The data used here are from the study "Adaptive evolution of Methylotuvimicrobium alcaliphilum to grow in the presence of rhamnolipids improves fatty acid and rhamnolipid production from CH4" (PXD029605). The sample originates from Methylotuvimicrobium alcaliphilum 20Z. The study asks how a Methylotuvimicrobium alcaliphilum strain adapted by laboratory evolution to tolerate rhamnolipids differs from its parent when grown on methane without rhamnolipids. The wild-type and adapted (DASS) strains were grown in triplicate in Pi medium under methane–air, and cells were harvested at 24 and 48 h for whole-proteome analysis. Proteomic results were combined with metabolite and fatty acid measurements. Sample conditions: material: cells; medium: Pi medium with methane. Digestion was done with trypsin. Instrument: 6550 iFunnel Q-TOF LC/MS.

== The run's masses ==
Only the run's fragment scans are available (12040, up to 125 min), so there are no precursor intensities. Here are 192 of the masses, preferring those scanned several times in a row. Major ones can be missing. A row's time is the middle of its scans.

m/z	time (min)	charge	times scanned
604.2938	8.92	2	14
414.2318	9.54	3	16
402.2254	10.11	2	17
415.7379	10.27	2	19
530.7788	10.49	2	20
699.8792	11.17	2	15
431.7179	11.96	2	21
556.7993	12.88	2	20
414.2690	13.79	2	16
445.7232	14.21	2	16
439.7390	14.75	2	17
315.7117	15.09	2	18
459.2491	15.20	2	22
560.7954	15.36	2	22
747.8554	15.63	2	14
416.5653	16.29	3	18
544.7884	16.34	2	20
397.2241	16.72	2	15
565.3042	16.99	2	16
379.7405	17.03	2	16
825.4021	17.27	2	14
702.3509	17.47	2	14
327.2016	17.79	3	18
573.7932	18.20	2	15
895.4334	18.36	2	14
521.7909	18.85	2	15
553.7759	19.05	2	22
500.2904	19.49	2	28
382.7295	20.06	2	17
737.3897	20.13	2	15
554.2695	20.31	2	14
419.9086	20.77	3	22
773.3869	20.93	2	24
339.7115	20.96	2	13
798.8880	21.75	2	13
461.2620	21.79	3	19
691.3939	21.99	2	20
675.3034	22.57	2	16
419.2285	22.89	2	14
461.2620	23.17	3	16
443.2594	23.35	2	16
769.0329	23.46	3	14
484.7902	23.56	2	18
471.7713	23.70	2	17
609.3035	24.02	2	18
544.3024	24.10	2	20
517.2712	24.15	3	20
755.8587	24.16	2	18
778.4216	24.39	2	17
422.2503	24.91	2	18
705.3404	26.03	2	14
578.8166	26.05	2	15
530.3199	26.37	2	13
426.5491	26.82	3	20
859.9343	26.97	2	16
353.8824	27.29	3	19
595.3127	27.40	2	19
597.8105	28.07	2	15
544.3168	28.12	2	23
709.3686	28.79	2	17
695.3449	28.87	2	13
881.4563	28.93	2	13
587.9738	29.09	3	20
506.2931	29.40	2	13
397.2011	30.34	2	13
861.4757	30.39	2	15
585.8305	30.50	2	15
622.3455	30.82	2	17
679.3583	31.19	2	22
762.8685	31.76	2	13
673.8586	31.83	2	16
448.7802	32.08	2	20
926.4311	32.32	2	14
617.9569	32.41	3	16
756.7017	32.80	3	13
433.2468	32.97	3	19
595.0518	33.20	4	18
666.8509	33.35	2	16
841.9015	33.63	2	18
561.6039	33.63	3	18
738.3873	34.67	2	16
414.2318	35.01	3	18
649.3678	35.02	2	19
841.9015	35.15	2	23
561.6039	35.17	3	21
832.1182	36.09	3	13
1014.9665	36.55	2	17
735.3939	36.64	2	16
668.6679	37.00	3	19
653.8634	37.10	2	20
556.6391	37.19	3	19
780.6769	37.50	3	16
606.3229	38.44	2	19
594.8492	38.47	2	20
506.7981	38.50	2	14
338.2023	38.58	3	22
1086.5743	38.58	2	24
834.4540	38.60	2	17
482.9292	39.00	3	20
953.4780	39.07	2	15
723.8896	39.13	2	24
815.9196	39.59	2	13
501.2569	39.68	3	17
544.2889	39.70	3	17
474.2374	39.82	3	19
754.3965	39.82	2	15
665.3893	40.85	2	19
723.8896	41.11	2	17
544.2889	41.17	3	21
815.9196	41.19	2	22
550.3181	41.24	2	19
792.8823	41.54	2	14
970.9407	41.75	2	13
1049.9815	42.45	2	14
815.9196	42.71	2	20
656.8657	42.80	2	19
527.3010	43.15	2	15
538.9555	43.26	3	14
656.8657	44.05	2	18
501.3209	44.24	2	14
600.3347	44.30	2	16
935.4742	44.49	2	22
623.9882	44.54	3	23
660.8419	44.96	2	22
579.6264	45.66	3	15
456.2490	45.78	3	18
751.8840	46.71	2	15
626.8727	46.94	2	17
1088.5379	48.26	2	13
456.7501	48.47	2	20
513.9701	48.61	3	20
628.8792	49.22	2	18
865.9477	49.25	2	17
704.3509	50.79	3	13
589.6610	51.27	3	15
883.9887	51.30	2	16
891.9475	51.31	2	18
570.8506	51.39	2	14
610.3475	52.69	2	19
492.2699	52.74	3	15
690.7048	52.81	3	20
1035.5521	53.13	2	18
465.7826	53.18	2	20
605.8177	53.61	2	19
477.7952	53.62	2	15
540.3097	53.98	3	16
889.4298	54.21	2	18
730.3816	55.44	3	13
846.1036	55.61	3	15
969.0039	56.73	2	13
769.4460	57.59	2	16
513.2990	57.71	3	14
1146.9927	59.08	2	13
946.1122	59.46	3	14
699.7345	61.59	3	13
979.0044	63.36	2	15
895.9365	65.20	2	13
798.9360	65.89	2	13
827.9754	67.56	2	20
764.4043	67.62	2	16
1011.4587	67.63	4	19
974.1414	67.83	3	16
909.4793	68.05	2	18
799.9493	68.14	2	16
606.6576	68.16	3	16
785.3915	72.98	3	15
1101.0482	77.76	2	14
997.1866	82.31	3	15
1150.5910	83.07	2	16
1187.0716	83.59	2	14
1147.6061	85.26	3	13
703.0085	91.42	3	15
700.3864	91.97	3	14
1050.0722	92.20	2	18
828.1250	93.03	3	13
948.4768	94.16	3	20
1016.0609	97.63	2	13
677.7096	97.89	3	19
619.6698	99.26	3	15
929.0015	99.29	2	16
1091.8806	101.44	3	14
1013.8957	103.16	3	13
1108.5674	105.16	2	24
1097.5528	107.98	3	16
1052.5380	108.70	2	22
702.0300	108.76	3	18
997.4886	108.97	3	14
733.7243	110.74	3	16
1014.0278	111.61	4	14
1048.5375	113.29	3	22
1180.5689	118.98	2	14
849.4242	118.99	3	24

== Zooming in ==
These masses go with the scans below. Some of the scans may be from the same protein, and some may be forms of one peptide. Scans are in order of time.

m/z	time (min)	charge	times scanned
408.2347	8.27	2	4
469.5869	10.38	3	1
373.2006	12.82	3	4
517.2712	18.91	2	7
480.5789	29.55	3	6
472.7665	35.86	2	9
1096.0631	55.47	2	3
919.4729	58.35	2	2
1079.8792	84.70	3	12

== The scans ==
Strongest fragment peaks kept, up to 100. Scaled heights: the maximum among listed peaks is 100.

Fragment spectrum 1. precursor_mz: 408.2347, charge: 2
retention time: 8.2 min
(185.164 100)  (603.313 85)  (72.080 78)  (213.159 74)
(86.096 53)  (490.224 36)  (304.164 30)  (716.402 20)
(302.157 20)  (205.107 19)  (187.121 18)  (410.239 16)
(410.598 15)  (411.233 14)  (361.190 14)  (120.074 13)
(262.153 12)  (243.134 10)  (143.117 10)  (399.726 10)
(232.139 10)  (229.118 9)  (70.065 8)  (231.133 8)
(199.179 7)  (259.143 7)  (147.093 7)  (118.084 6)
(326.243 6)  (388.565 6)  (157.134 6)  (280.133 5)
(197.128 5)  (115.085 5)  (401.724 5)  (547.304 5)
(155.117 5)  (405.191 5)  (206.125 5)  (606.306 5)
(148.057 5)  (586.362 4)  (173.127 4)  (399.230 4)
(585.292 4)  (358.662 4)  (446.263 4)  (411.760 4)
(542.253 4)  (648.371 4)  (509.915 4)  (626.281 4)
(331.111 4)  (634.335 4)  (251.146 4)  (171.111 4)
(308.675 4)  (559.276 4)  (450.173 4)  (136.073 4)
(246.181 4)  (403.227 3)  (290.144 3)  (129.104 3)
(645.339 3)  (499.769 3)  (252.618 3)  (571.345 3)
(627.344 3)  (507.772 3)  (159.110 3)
First choice: VLIEEGR
Assignment confidence: probable, 95%
From: DNA-directed RNA polymerase subunit beta (rpoB, G4STM5)
Fragment assignments: 185.164 -> a2, 603.313 -> y5, 72.080 -> imm V, 213.159 -> b2, 86.096 -> imm L/I, 490.224 -> y4, 716.402 -> y6, 302.157 -> y5++, 243.134 -> internal-IE, 399.726 -> parent-NH3++, 232.139 -> y2, 326.243 -> b3, 399.230 -> parent-H2O++, 585.292 -> y5-H2O

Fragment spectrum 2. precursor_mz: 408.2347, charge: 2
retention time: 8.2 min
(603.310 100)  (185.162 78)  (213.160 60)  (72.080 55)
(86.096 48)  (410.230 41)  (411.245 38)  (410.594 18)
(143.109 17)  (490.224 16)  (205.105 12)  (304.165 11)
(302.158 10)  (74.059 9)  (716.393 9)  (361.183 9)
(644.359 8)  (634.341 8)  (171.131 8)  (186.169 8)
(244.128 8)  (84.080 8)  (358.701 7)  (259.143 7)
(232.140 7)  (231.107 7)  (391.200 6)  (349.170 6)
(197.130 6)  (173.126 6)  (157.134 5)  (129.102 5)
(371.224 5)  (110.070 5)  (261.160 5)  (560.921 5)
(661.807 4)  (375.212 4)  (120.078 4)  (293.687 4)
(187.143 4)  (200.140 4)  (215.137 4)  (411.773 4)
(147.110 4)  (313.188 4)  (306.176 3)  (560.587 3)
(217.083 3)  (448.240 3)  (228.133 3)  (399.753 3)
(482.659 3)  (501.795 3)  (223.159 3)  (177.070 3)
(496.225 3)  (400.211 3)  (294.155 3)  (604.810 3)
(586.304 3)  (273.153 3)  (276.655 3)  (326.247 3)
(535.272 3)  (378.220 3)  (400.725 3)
The same precursor as scan 1 and at about the same time. Shared peaks include scan 1's b2, b3, y2, y4, y5, y5++ and y6.
First choice: VLIEEGR
Assignment confidence: probable, 95%
From: DNA-directed RNA polymerase subunit beta (rpoB, G4STM5)
Fragment assignments: 603.310 -> y5, 185.162 -> a2, 213.160 -> b2, 72.080 -> imm V, 86.096 -> imm L/I, 490.224 -> y4, 302.158 -> y5++, 716.393 -> y6, 361.183 -> y3, 358.701 -> y6++, 232.140 -> y2, 326.247 -> b3

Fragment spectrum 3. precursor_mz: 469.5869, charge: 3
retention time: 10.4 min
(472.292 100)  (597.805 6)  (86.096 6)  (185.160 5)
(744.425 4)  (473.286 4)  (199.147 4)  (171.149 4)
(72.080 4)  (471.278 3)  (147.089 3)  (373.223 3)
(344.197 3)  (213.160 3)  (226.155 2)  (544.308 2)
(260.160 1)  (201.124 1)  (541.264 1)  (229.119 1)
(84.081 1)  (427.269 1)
First choice: LVIYDKDAPGSTK
Assignment confidence: uncertain, 60%
From: DNA-directed RNA polymerase subunit beta (rpoB, G4STM5), if the peptide is right
Fragment assignments: 597.805 -> y11++, 86.096 -> imm L/I, 72.080 -> imm V, 213.160 -> b2, 541.264 -> y10++, 84.081 -> imm K-NH3

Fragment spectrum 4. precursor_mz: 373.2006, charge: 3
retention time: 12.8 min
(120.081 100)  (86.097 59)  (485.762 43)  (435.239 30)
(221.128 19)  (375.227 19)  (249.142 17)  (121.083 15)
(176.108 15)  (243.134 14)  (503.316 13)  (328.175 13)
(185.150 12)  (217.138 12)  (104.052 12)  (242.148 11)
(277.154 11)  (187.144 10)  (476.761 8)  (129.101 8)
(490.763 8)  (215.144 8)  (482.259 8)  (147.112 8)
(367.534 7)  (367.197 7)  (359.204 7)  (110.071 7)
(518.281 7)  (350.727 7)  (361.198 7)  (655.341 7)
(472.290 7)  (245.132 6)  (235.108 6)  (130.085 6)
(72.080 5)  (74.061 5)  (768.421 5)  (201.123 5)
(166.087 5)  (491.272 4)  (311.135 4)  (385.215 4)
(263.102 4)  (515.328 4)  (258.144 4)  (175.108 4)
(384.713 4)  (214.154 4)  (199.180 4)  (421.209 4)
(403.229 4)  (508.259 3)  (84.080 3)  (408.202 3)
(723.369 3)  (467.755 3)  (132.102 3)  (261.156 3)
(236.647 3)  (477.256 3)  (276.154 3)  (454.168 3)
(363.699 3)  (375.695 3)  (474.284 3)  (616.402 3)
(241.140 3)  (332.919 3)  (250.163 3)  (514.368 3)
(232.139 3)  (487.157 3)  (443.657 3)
First choice: FTTIHIEEK
Assignment confidence: secure, 99%
From: DNA-directed RNA polymerase subunit beta (rpoB, G4STM5)
Fragment assignments: 120.081 -> imm F, 86.097 -> imm L/I, 485.762 -> y8++, 435.239 -> y7++, 221.128 -> a2, 121.083 -> imm F isotope, 243.134 -> internal-IE, 328.175 -> y5++, 476.761 -> y8-H2O++, 129.101 -> y1-H2O, 147.112 -> y1, 367.534 -> parent-H2O+++ isotope, 367.197 -> parent-H2O+++, 110.071 -> imm H, 518.281 -> y4, 655.341 -> y5, 130.085 -> y1-NH3, 74.061 -> y1++, 768.421 -> y6, 258.144 -> y2-H2O, 384.713 -> y6++, 84.080 -> imm K-NH3, 477.256 -> y8-NH3++, 276.154 -> y2

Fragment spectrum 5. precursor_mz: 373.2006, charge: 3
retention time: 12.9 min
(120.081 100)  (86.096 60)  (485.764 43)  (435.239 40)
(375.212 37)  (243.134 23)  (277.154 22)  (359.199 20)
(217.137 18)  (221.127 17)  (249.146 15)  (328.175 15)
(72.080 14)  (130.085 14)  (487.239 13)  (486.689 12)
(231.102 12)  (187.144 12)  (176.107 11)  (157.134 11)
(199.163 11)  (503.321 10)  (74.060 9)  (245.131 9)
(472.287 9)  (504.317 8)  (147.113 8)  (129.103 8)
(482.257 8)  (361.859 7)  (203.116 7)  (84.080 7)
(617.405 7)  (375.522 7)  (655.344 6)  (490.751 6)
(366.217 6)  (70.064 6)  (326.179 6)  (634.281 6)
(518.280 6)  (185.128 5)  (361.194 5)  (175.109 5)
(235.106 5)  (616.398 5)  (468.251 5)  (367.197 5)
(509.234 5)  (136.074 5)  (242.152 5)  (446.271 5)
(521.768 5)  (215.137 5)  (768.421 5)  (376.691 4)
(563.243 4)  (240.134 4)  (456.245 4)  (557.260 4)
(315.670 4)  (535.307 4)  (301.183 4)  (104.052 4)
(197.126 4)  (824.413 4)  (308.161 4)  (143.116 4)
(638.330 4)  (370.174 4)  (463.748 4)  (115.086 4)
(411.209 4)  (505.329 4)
Same precursor as scan 4 and at about the same time. The peaks in common include that scan's y1, y1++, y4, y5, y5++, y6, y7++ and y8++.
First choice: FTTIHIEEK
Assignment confidence: secure, 99%
From: DNA-directed RNA polymerase subunit beta (rpoB, G4STM5)
Fragment assignments: 120.081 -> imm F, 86.096 -> imm L/I, 485.764 -> y8++, 435.239 -> y7++, 243.134 -> internal-IE, 221.127 -> a2, 328.175 -> y5++, 130.085 -> y1-NH3, 187.144 -> internal-TI-CO, 74.060 -> y1++, 147.113 -> y1, 129.103 -> y1-H2O, 84.080 -> imm K-NH3, 655.344 -> y5, 518.280 -> y4, 367.197 -> parent-H2O+++, 509.234 -> internal-HIEE, 215.137 -> internal-TI, 768.421 -> y6

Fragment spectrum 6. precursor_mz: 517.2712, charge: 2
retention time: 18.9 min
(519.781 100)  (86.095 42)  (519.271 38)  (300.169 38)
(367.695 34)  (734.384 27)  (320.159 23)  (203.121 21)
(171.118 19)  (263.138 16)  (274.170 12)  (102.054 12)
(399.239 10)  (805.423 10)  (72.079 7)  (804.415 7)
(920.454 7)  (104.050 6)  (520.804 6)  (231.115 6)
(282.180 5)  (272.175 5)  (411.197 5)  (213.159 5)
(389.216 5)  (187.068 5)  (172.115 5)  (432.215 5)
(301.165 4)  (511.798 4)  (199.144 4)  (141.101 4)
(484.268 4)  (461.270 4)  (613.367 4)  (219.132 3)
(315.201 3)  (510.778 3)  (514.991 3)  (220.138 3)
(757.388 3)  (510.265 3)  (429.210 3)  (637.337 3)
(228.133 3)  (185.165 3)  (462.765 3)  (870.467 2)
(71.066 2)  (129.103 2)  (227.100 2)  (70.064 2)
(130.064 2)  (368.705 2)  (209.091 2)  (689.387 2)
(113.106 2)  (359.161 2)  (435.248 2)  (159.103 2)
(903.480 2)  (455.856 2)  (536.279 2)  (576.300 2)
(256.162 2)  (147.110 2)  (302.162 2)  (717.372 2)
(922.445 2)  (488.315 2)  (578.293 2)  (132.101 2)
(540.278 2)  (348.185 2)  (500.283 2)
First choice: LGEPTFDVR
Assignment confidence: probable, 90%
From: DNA-directed RNA polymerase subunit beta (rpoB, G4STM5)
Fragment assignments: 86.095 -> imm L/I, 367.695 -> y6++, 734.384 -> y6, 102.054 -> imm E, 72.079 -> imm V, 920.454 -> y8, 389.216 -> y3, 432.215 -> y7++, 637.337 -> y5, 70.064 -> imm P, 536.279 -> y4

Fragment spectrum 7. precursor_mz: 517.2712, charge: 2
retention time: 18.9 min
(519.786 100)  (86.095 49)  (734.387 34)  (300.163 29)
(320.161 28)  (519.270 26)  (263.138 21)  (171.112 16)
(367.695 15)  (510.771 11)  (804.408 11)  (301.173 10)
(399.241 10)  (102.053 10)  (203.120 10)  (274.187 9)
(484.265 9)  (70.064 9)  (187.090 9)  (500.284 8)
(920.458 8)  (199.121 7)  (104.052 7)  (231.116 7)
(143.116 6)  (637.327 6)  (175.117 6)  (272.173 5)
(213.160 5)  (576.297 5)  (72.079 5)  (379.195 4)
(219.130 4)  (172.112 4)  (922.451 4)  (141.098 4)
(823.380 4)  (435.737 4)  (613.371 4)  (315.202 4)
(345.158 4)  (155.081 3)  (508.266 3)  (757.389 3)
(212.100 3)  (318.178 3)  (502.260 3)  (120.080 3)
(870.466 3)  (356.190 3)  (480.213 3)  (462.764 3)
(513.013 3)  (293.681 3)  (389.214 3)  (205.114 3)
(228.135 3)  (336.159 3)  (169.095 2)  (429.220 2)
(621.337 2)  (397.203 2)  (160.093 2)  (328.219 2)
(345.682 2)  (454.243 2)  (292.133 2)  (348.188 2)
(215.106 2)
The same precursor as scan 6 and at about the same time. Recurring here: that scan's y3, y5, y6, y6++ and y8.
First choice: LGEPTFDVR
Assignment confidence: probable, 90%
From: DNA-directed RNA polymerase subunit beta (rpoB, G4STM5)
Fragment assignments: 86.095 -> imm L/I, 734.387 -> y6, 171.112 -> b2, 367.695 -> y6++, 102.053 -> imm E, 274.187 -> y2, 70.064 -> imm P, 920.458 -> y8, 143.116 -> a2, 637.327 -> y5, 175.117 -> y1, 72.079 -> imm V, 379.195 -> b4-H2O, 508.266 -> parent-H2O++, 120.080 -> imm F, 389.214 -> y3, 397.203 -> b4

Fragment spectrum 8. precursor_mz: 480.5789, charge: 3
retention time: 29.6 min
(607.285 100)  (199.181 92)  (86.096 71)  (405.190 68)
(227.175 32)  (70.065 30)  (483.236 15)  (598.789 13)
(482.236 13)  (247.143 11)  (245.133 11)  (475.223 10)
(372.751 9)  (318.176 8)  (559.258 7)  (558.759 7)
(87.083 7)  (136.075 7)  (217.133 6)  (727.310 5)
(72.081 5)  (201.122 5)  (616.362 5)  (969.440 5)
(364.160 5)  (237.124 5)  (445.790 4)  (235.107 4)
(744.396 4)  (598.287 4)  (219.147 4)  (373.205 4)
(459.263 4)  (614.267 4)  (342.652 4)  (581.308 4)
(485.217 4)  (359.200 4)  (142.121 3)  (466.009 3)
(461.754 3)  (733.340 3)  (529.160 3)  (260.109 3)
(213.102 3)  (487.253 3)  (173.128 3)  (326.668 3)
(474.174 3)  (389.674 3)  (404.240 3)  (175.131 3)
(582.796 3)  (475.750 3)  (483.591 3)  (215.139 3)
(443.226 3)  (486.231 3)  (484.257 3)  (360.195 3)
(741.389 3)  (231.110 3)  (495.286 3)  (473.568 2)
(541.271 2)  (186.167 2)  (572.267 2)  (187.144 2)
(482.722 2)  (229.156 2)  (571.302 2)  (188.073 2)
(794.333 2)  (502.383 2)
First choice: IIPFLEHDDANR
Assignment confidence: secure, 99%
From: DNA-directed RNA polymerase subunit beta (rpoB, G4STM5)
Fragment assignments: 607.285 -> y10++, 199.181 -> a2, 86.096 -> imm L/I, 405.190 -> y10+++, 227.175 -> b2, 70.065 -> imm P, 475.223 -> y4, 559.258 -> y9++ isotope, 558.759 -> y9++, 727.310 -> y6, 969.440 -> y8, 364.160 -> y6++, 598.287 -> y10-H2O++, 485.217 -> y8++, 487.253 -> internal-PFLE, 360.195 -> y3

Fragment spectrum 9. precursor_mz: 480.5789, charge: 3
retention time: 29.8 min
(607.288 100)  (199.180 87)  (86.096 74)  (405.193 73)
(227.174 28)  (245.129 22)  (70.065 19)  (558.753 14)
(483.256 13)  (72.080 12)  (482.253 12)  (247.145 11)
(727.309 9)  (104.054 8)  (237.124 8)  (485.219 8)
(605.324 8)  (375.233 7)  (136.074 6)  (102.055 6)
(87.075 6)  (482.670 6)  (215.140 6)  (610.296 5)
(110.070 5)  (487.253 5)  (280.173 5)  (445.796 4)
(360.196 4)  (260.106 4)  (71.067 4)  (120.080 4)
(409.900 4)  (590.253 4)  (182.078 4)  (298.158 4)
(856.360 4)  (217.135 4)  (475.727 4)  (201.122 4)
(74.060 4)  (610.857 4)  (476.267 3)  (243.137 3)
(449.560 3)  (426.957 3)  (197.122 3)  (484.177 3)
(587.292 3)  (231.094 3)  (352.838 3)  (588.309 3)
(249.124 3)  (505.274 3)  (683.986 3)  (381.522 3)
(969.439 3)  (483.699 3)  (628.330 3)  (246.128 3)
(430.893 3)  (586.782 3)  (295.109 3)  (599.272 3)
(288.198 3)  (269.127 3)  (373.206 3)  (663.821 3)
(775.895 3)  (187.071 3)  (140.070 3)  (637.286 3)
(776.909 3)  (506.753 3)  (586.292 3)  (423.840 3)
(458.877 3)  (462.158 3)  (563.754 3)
Same precursor as scan 8 and at about the same time. Shared peaks include scan 8's b2, y3, y6, y8, y8++, y9++ and y10++.
First choice: IIPFLEHDDANR
Assignment confidence: secure, 99%
From: DNA-directed RNA polymerase subunit beta (rpoB, G4STM5)
Fragment assignments: 607.288 -> y10++, 199.180 -> a2, 86.096 -> imm L/I, 227.174 -> b2, 245.129 -> internal-PF, 70.065 -> imm P, 558.753 -> y9++, 483.256 -> b8++, 727.309 -> y6, 485.219 -> y8++, 102.055 -> imm E, 110.070 -> imm H, 487.253 -> internal-PFLE, 360.196 -> y3, 71.067 -> imm P isotope, 120.080 -> imm F, 590.253 -> y5, 856.360 -> y7, 969.439 -> y8, 663.821 -> y11++, 187.071 -> internal-DA

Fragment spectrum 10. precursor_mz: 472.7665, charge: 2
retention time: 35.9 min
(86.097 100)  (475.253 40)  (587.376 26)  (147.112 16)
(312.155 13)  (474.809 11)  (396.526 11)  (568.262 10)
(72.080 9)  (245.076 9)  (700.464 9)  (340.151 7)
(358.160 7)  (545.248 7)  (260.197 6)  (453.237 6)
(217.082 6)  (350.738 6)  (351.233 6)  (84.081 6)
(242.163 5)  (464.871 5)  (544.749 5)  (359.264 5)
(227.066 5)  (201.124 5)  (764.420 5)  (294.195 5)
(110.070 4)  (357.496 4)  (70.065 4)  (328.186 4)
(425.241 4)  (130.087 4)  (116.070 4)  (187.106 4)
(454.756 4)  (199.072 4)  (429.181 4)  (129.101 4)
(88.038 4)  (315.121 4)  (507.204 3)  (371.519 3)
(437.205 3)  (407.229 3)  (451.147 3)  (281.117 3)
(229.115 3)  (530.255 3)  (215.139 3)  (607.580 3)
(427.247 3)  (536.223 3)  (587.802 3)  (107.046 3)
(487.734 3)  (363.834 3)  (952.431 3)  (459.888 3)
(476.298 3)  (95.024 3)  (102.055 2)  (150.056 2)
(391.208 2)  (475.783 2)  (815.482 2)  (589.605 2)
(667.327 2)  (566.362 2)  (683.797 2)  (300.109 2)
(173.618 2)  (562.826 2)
First choice: EDIIDVLK
Assignment confidence: secure, 99%
From: DNA-directed RNA polymerase subunit beta (rpoB, G4STM5)
Fragment assignments: 86.097 -> imm L/I, 587.376 -> y5, 147.112 -> y1, 568.262 -> b5-H2O, 72.080 -> imm V, 245.076 -> b2, 700.464 -> y6, 340.151 -> b3-H2O, 358.160 -> b3, 260.197 -> y2, 453.237 -> b4-H2O, 217.082 -> a2, 350.738 -> y6++, 84.081 -> imm K-NH3, 359.264 -> y3, 227.066 -> b2-H2O, 294.195 -> y5++, 328.186 -> internal-IDV, 130.087 -> y1-NH3, 129.101 -> y1-H2O, 88.038 -> imm D, 102.055 -> a1, 815.482 -> y7, 667.327 -> b6-H2O

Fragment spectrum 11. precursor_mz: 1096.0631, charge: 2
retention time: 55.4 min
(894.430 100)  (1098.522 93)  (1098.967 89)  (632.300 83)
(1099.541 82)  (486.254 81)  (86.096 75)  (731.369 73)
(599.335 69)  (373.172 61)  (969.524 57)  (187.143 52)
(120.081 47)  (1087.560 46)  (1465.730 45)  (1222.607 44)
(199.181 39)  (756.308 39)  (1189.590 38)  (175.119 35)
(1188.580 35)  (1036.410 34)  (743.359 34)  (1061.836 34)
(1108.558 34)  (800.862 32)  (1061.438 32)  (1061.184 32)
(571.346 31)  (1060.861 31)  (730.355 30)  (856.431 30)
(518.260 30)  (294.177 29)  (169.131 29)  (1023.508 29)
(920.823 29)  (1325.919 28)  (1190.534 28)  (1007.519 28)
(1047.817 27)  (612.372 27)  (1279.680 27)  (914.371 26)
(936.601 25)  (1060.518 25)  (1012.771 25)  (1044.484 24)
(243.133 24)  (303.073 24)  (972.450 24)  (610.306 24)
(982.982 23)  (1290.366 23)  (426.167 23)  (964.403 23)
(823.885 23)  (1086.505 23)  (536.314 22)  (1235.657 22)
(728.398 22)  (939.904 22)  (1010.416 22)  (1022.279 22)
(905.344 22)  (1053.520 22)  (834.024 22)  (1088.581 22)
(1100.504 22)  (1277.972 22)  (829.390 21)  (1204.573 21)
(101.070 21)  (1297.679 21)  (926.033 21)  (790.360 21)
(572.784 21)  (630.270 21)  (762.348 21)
First choice: IIDSGIQELNTIYVNDLDR
Assignment confidence: secure, 99%
From: DNA-directed RNA polymerase subunit beta (rpoB, G4STM5)
Fragment assignments: 894.430 -> y7, 632.300 -> y5, 486.254 -> b5, 86.096 -> imm L/I, 731.369 -> y6, 599.335 -> b6, 373.172 -> internal-IDSG, 969.524 -> b9, 1087.560 -> parent-NH3++, 1222.607 -> y10, 199.181 -> a2, 175.119 -> y1, 1108.558 -> y9, 571.346 -> a6, 856.431 -> b8, 518.260 -> y4, 1007.519 -> y8, 1279.680 -> b12-H2O, 982.982 -> y17++, 1204.573 -> y10-H2O, 101.070 -> imm Q, 1297.679 -> b12

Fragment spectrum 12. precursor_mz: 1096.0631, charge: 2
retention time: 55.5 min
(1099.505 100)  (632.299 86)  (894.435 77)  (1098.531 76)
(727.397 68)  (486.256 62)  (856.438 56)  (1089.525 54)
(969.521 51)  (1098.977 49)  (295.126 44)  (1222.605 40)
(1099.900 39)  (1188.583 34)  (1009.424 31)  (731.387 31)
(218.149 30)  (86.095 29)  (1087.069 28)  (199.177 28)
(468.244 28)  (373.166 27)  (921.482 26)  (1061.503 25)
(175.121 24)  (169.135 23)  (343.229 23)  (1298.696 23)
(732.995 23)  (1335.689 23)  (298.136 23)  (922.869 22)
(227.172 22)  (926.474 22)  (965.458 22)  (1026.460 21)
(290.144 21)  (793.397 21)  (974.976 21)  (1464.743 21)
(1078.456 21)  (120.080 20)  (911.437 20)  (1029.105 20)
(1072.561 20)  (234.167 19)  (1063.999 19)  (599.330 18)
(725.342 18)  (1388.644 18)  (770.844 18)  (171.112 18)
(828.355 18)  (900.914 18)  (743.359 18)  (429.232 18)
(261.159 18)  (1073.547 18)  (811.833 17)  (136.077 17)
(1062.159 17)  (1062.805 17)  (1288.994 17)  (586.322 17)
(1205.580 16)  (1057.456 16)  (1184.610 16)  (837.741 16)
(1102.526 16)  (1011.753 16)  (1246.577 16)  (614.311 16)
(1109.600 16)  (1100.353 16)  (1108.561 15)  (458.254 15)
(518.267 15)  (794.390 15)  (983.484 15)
The same precursor as scan 11 and at about the same time. Recurring here: that scan's b6, b8, b9, y1, y5, y7, y9 and y10.
First choice: IIDSGIQELNTIYVNDLDR
Assignment confidence: secure, 99%
From: DNA-directed RNA polymerase subunit beta (rpoB, G4STM5)
Fragment assignments: 632.299 -> y5, 894.435 -> y7, 727.397 -> b7, 486.256 -> b5, 856.438 -> b8, 969.521 -> b9, 1222.605 -> y10, 86.095 -> imm L/I, 1087.069 -> parent-H2O++, 199.177 -> a2, 468.244 -> b5-H2O, 175.121 -> y1, 1335.689 -> y11, 227.172 -> b2, 290.144 -> y2, 1464.743 -> y12, 599.330 -> b6, 429.232 -> b4, 136.077 -> imm Y, 1205.580 -> y10-NH3, 1184.610 -> b11, 1108.561 -> y9

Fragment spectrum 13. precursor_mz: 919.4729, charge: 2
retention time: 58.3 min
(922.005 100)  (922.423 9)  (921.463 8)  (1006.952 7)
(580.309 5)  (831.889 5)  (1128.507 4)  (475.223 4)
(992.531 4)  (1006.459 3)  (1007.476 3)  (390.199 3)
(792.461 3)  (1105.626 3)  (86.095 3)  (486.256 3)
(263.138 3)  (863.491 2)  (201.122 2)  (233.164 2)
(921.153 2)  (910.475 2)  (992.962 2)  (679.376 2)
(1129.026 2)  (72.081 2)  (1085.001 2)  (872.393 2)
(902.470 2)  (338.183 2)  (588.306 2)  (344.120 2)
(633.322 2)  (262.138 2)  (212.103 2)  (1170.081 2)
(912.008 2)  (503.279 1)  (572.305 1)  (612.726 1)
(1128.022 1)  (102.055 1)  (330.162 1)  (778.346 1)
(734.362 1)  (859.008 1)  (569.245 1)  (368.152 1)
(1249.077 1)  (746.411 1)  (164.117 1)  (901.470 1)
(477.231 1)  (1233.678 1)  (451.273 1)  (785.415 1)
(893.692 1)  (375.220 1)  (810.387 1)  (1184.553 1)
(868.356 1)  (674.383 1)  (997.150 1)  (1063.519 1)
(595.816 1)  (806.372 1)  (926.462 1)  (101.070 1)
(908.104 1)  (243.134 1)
First choice: LDTSSTQLEALVEIYR
Assignment confidence: probable, 90%
From: DNA-directed RNA polymerase subunit beta (rpoB, G4STM5)
Fragment assignments: 580.309 -> y4, 992.531 -> y8, 792.461 -> y6, 1105.626 -> y9, 86.095 -> imm L/I, 863.491 -> y7, 201.122 -> a2, 910.475 -> parent-H2O++, 679.376 -> y5, 72.081 -> imm V, 338.183 -> y2, 102.055 -> imm E, 330.162 -> b3, 1233.678 -> y10, 451.273 -> y3, 101.070 -> imm Q

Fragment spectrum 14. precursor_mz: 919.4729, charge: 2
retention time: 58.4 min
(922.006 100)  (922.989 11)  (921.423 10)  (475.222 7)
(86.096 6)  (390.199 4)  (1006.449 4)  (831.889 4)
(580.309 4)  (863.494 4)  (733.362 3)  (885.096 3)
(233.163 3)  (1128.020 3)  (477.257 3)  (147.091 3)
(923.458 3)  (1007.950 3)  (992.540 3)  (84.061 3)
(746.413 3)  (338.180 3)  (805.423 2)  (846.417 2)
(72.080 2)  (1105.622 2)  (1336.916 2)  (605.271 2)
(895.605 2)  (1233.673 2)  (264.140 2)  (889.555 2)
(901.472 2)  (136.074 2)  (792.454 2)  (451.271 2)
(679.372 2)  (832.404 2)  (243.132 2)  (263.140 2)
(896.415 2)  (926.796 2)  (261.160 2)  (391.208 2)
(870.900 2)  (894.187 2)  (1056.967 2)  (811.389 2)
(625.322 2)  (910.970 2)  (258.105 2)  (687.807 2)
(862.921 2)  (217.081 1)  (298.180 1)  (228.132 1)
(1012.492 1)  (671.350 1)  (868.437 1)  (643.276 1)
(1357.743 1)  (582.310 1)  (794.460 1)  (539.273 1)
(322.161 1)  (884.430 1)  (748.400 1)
Same precursor as scan 13 and at about the same time. Shared peaks include scan 13's y3, y4, y5, y6, y7, y8, y9 and y10.
First choice: LDTSSTQLEALVEIYR
Assignment confidence: secure, 99%
From: DNA-directed RNA polymerase subunit beta (rpoB, G4STM5)
Fragment assignments: 86.096 -> imm L/I, 580.309 -> y4, 863.494 -> y7, 992.540 -> y8, 338.180 -> y2, 805.423 -> y14++, 846.417 -> b8, 72.080 -> imm V, 1105.622 -> y9, 605.271 -> b6, 1233.673 -> y10, 136.074 -> imm Y, 792.454 -> y6, 451.271 -> y3, 679.372 -> y5, 910.970 -> parent-NH3++

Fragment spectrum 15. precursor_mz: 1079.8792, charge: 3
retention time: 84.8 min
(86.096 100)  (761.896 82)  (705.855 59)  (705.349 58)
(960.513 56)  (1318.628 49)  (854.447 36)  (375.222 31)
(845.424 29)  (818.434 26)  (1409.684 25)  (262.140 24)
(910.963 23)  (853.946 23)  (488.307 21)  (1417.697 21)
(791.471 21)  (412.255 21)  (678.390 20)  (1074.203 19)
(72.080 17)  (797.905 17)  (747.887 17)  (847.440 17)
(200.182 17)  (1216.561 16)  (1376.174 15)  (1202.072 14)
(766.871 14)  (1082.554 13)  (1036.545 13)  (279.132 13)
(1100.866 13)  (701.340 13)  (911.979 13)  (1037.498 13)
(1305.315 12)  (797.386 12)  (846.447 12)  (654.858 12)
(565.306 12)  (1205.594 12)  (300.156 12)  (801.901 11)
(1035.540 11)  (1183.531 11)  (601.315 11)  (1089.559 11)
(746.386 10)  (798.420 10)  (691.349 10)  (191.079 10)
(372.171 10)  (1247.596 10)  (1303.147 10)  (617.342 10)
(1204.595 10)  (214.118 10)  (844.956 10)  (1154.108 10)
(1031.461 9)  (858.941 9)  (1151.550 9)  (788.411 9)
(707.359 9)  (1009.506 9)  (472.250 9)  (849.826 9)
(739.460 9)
First choice: ILSHNLIDESTGELLANVNDELTEELLDK
Assignment confidence: secure, 99%
From: DNA-directed RNA polymerase subunit beta (rpoB, G4STM5)
Fragment assignments: 86.096 -> imm L/I, 761.896 -> b14++, 705.855 -> b13++ isotope, 705.349 -> b13++, 960.513 -> y8, 1318.628 -> y11, 854.447 -> b16++ isotope, 375.222 -> y3, 845.424 -> b16-NH3++, 818.434 -> b15++, 1409.684 -> b13, 262.140 -> y2, 910.963 -> b17++, 853.946 -> b16++, 488.307 -> y4, 1417.697 -> y12, 791.471 -> b7, 412.255 -> internal-LLAN, 678.390 -> b6, 1074.203 -> parent-NH3+++, 72.080 -> imm V, 847.440 -> y7, 1036.545 -> b9 isotope, 565.306 -> b5, 1205.594 -> b11-H2O, 300.156 -> internal-GEL, 801.901 -> y14++, 1035.540 -> b9, 1089.559 -> y9, 746.386 -> y6, 372.171 -> internal-EEL, 617.342 -> y5, 1204.595 -> y10, 214.118 -> internal-NV, 844.956 -> b16-H2O++, 472.250 -> y8-NH3++

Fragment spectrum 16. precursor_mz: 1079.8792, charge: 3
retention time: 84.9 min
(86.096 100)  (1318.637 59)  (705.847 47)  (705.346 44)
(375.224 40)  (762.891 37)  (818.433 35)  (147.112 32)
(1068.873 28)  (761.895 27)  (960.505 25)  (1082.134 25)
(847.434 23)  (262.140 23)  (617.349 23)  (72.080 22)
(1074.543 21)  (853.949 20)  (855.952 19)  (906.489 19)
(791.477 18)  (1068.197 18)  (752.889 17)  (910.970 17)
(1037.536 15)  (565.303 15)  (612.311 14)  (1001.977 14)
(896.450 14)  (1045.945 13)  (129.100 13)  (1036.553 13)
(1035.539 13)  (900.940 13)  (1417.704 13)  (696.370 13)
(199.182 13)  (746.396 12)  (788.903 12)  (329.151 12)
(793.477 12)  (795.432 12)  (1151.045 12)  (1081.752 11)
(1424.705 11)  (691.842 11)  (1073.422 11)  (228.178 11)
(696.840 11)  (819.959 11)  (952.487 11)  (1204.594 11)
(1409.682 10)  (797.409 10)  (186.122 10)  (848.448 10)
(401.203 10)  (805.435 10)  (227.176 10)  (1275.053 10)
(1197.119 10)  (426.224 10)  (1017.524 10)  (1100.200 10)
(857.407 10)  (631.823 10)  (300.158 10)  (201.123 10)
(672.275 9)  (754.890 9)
The same precursor as scan 15 and at about the same time. Shared peaks include scan 15's y2, y3, y5, y6, y7, y10, y11 and y12.
First choice: ILSHNLIDESTGELLANVNDELTEELLDK
Assignment confidence: secure, 99%
From: DNA-directed RNA polymerase subunit beta (rpoB, G4STM5)
Fragment assignments: 86.096 -> imm L/I, 1318.637 -> y11, 705.847 -> b13++ isotope, 705.346 -> b13++, 375.224 -> y3, 818.433 -> b15++, 147.112 -> y1, 761.895 -> b14++, 960.505 -> b18++, 847.434 -> y7, 262.140 -> y2, 617.349 -> y5, 72.080 -> imm V, 853.949 -> b16++, 906.489 -> b8, 791.477 -> b7, 752.889 -> b14-H2O++, 910.970 -> b17++, 565.303 -> b5, 612.311 -> b11++, 1035.539 -> b9, 1417.704 -> y12, 199.182 -> a2, 746.396 -> y6, 696.840 -> b13-NH3++, 1204.594 -> y10, 1409.682 -> b13, 401.203 -> internal-TGEL, 227.176 -> b2, 1017.524 -> b19++, 631.823 -> b12-H2O++, 201.123 -> internal-LS

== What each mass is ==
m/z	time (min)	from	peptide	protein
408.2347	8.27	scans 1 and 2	VLIEEGR	rpoB
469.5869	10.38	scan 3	LVIYDKDAPGSTK (uncertain)	rpoB, if the peptide is right
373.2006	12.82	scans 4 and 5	FTTIHIEEK	rpoB
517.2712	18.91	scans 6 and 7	LGEPTFDVR	rpoB
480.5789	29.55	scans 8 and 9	IIPFLEHDDANR	rpoB
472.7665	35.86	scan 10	EDIIDVLK	rpoB
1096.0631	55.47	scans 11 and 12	IIDSGIQELNTIYVNDLDR	rpoB
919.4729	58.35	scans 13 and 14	LDTSSTQLEALVEIYR	rpoB
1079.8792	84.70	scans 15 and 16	ILSHNLIDESTGELLANVNDELTEELLDK	rpoB

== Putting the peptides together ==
- Scans 1, 2, 4, 5, 6, 7, 8, 9, 10, 11, 12, 13, 14, 15 and 16: 8 peptides of DNA-directed RNA polymerase subunit beta (rpoB, G4STM5). These scans cover residues 79-87, 267-273, 302-349, 359-374, 429-436, 673-684 and 834-842 of its 1358 residues. Scan 3 may belong here too.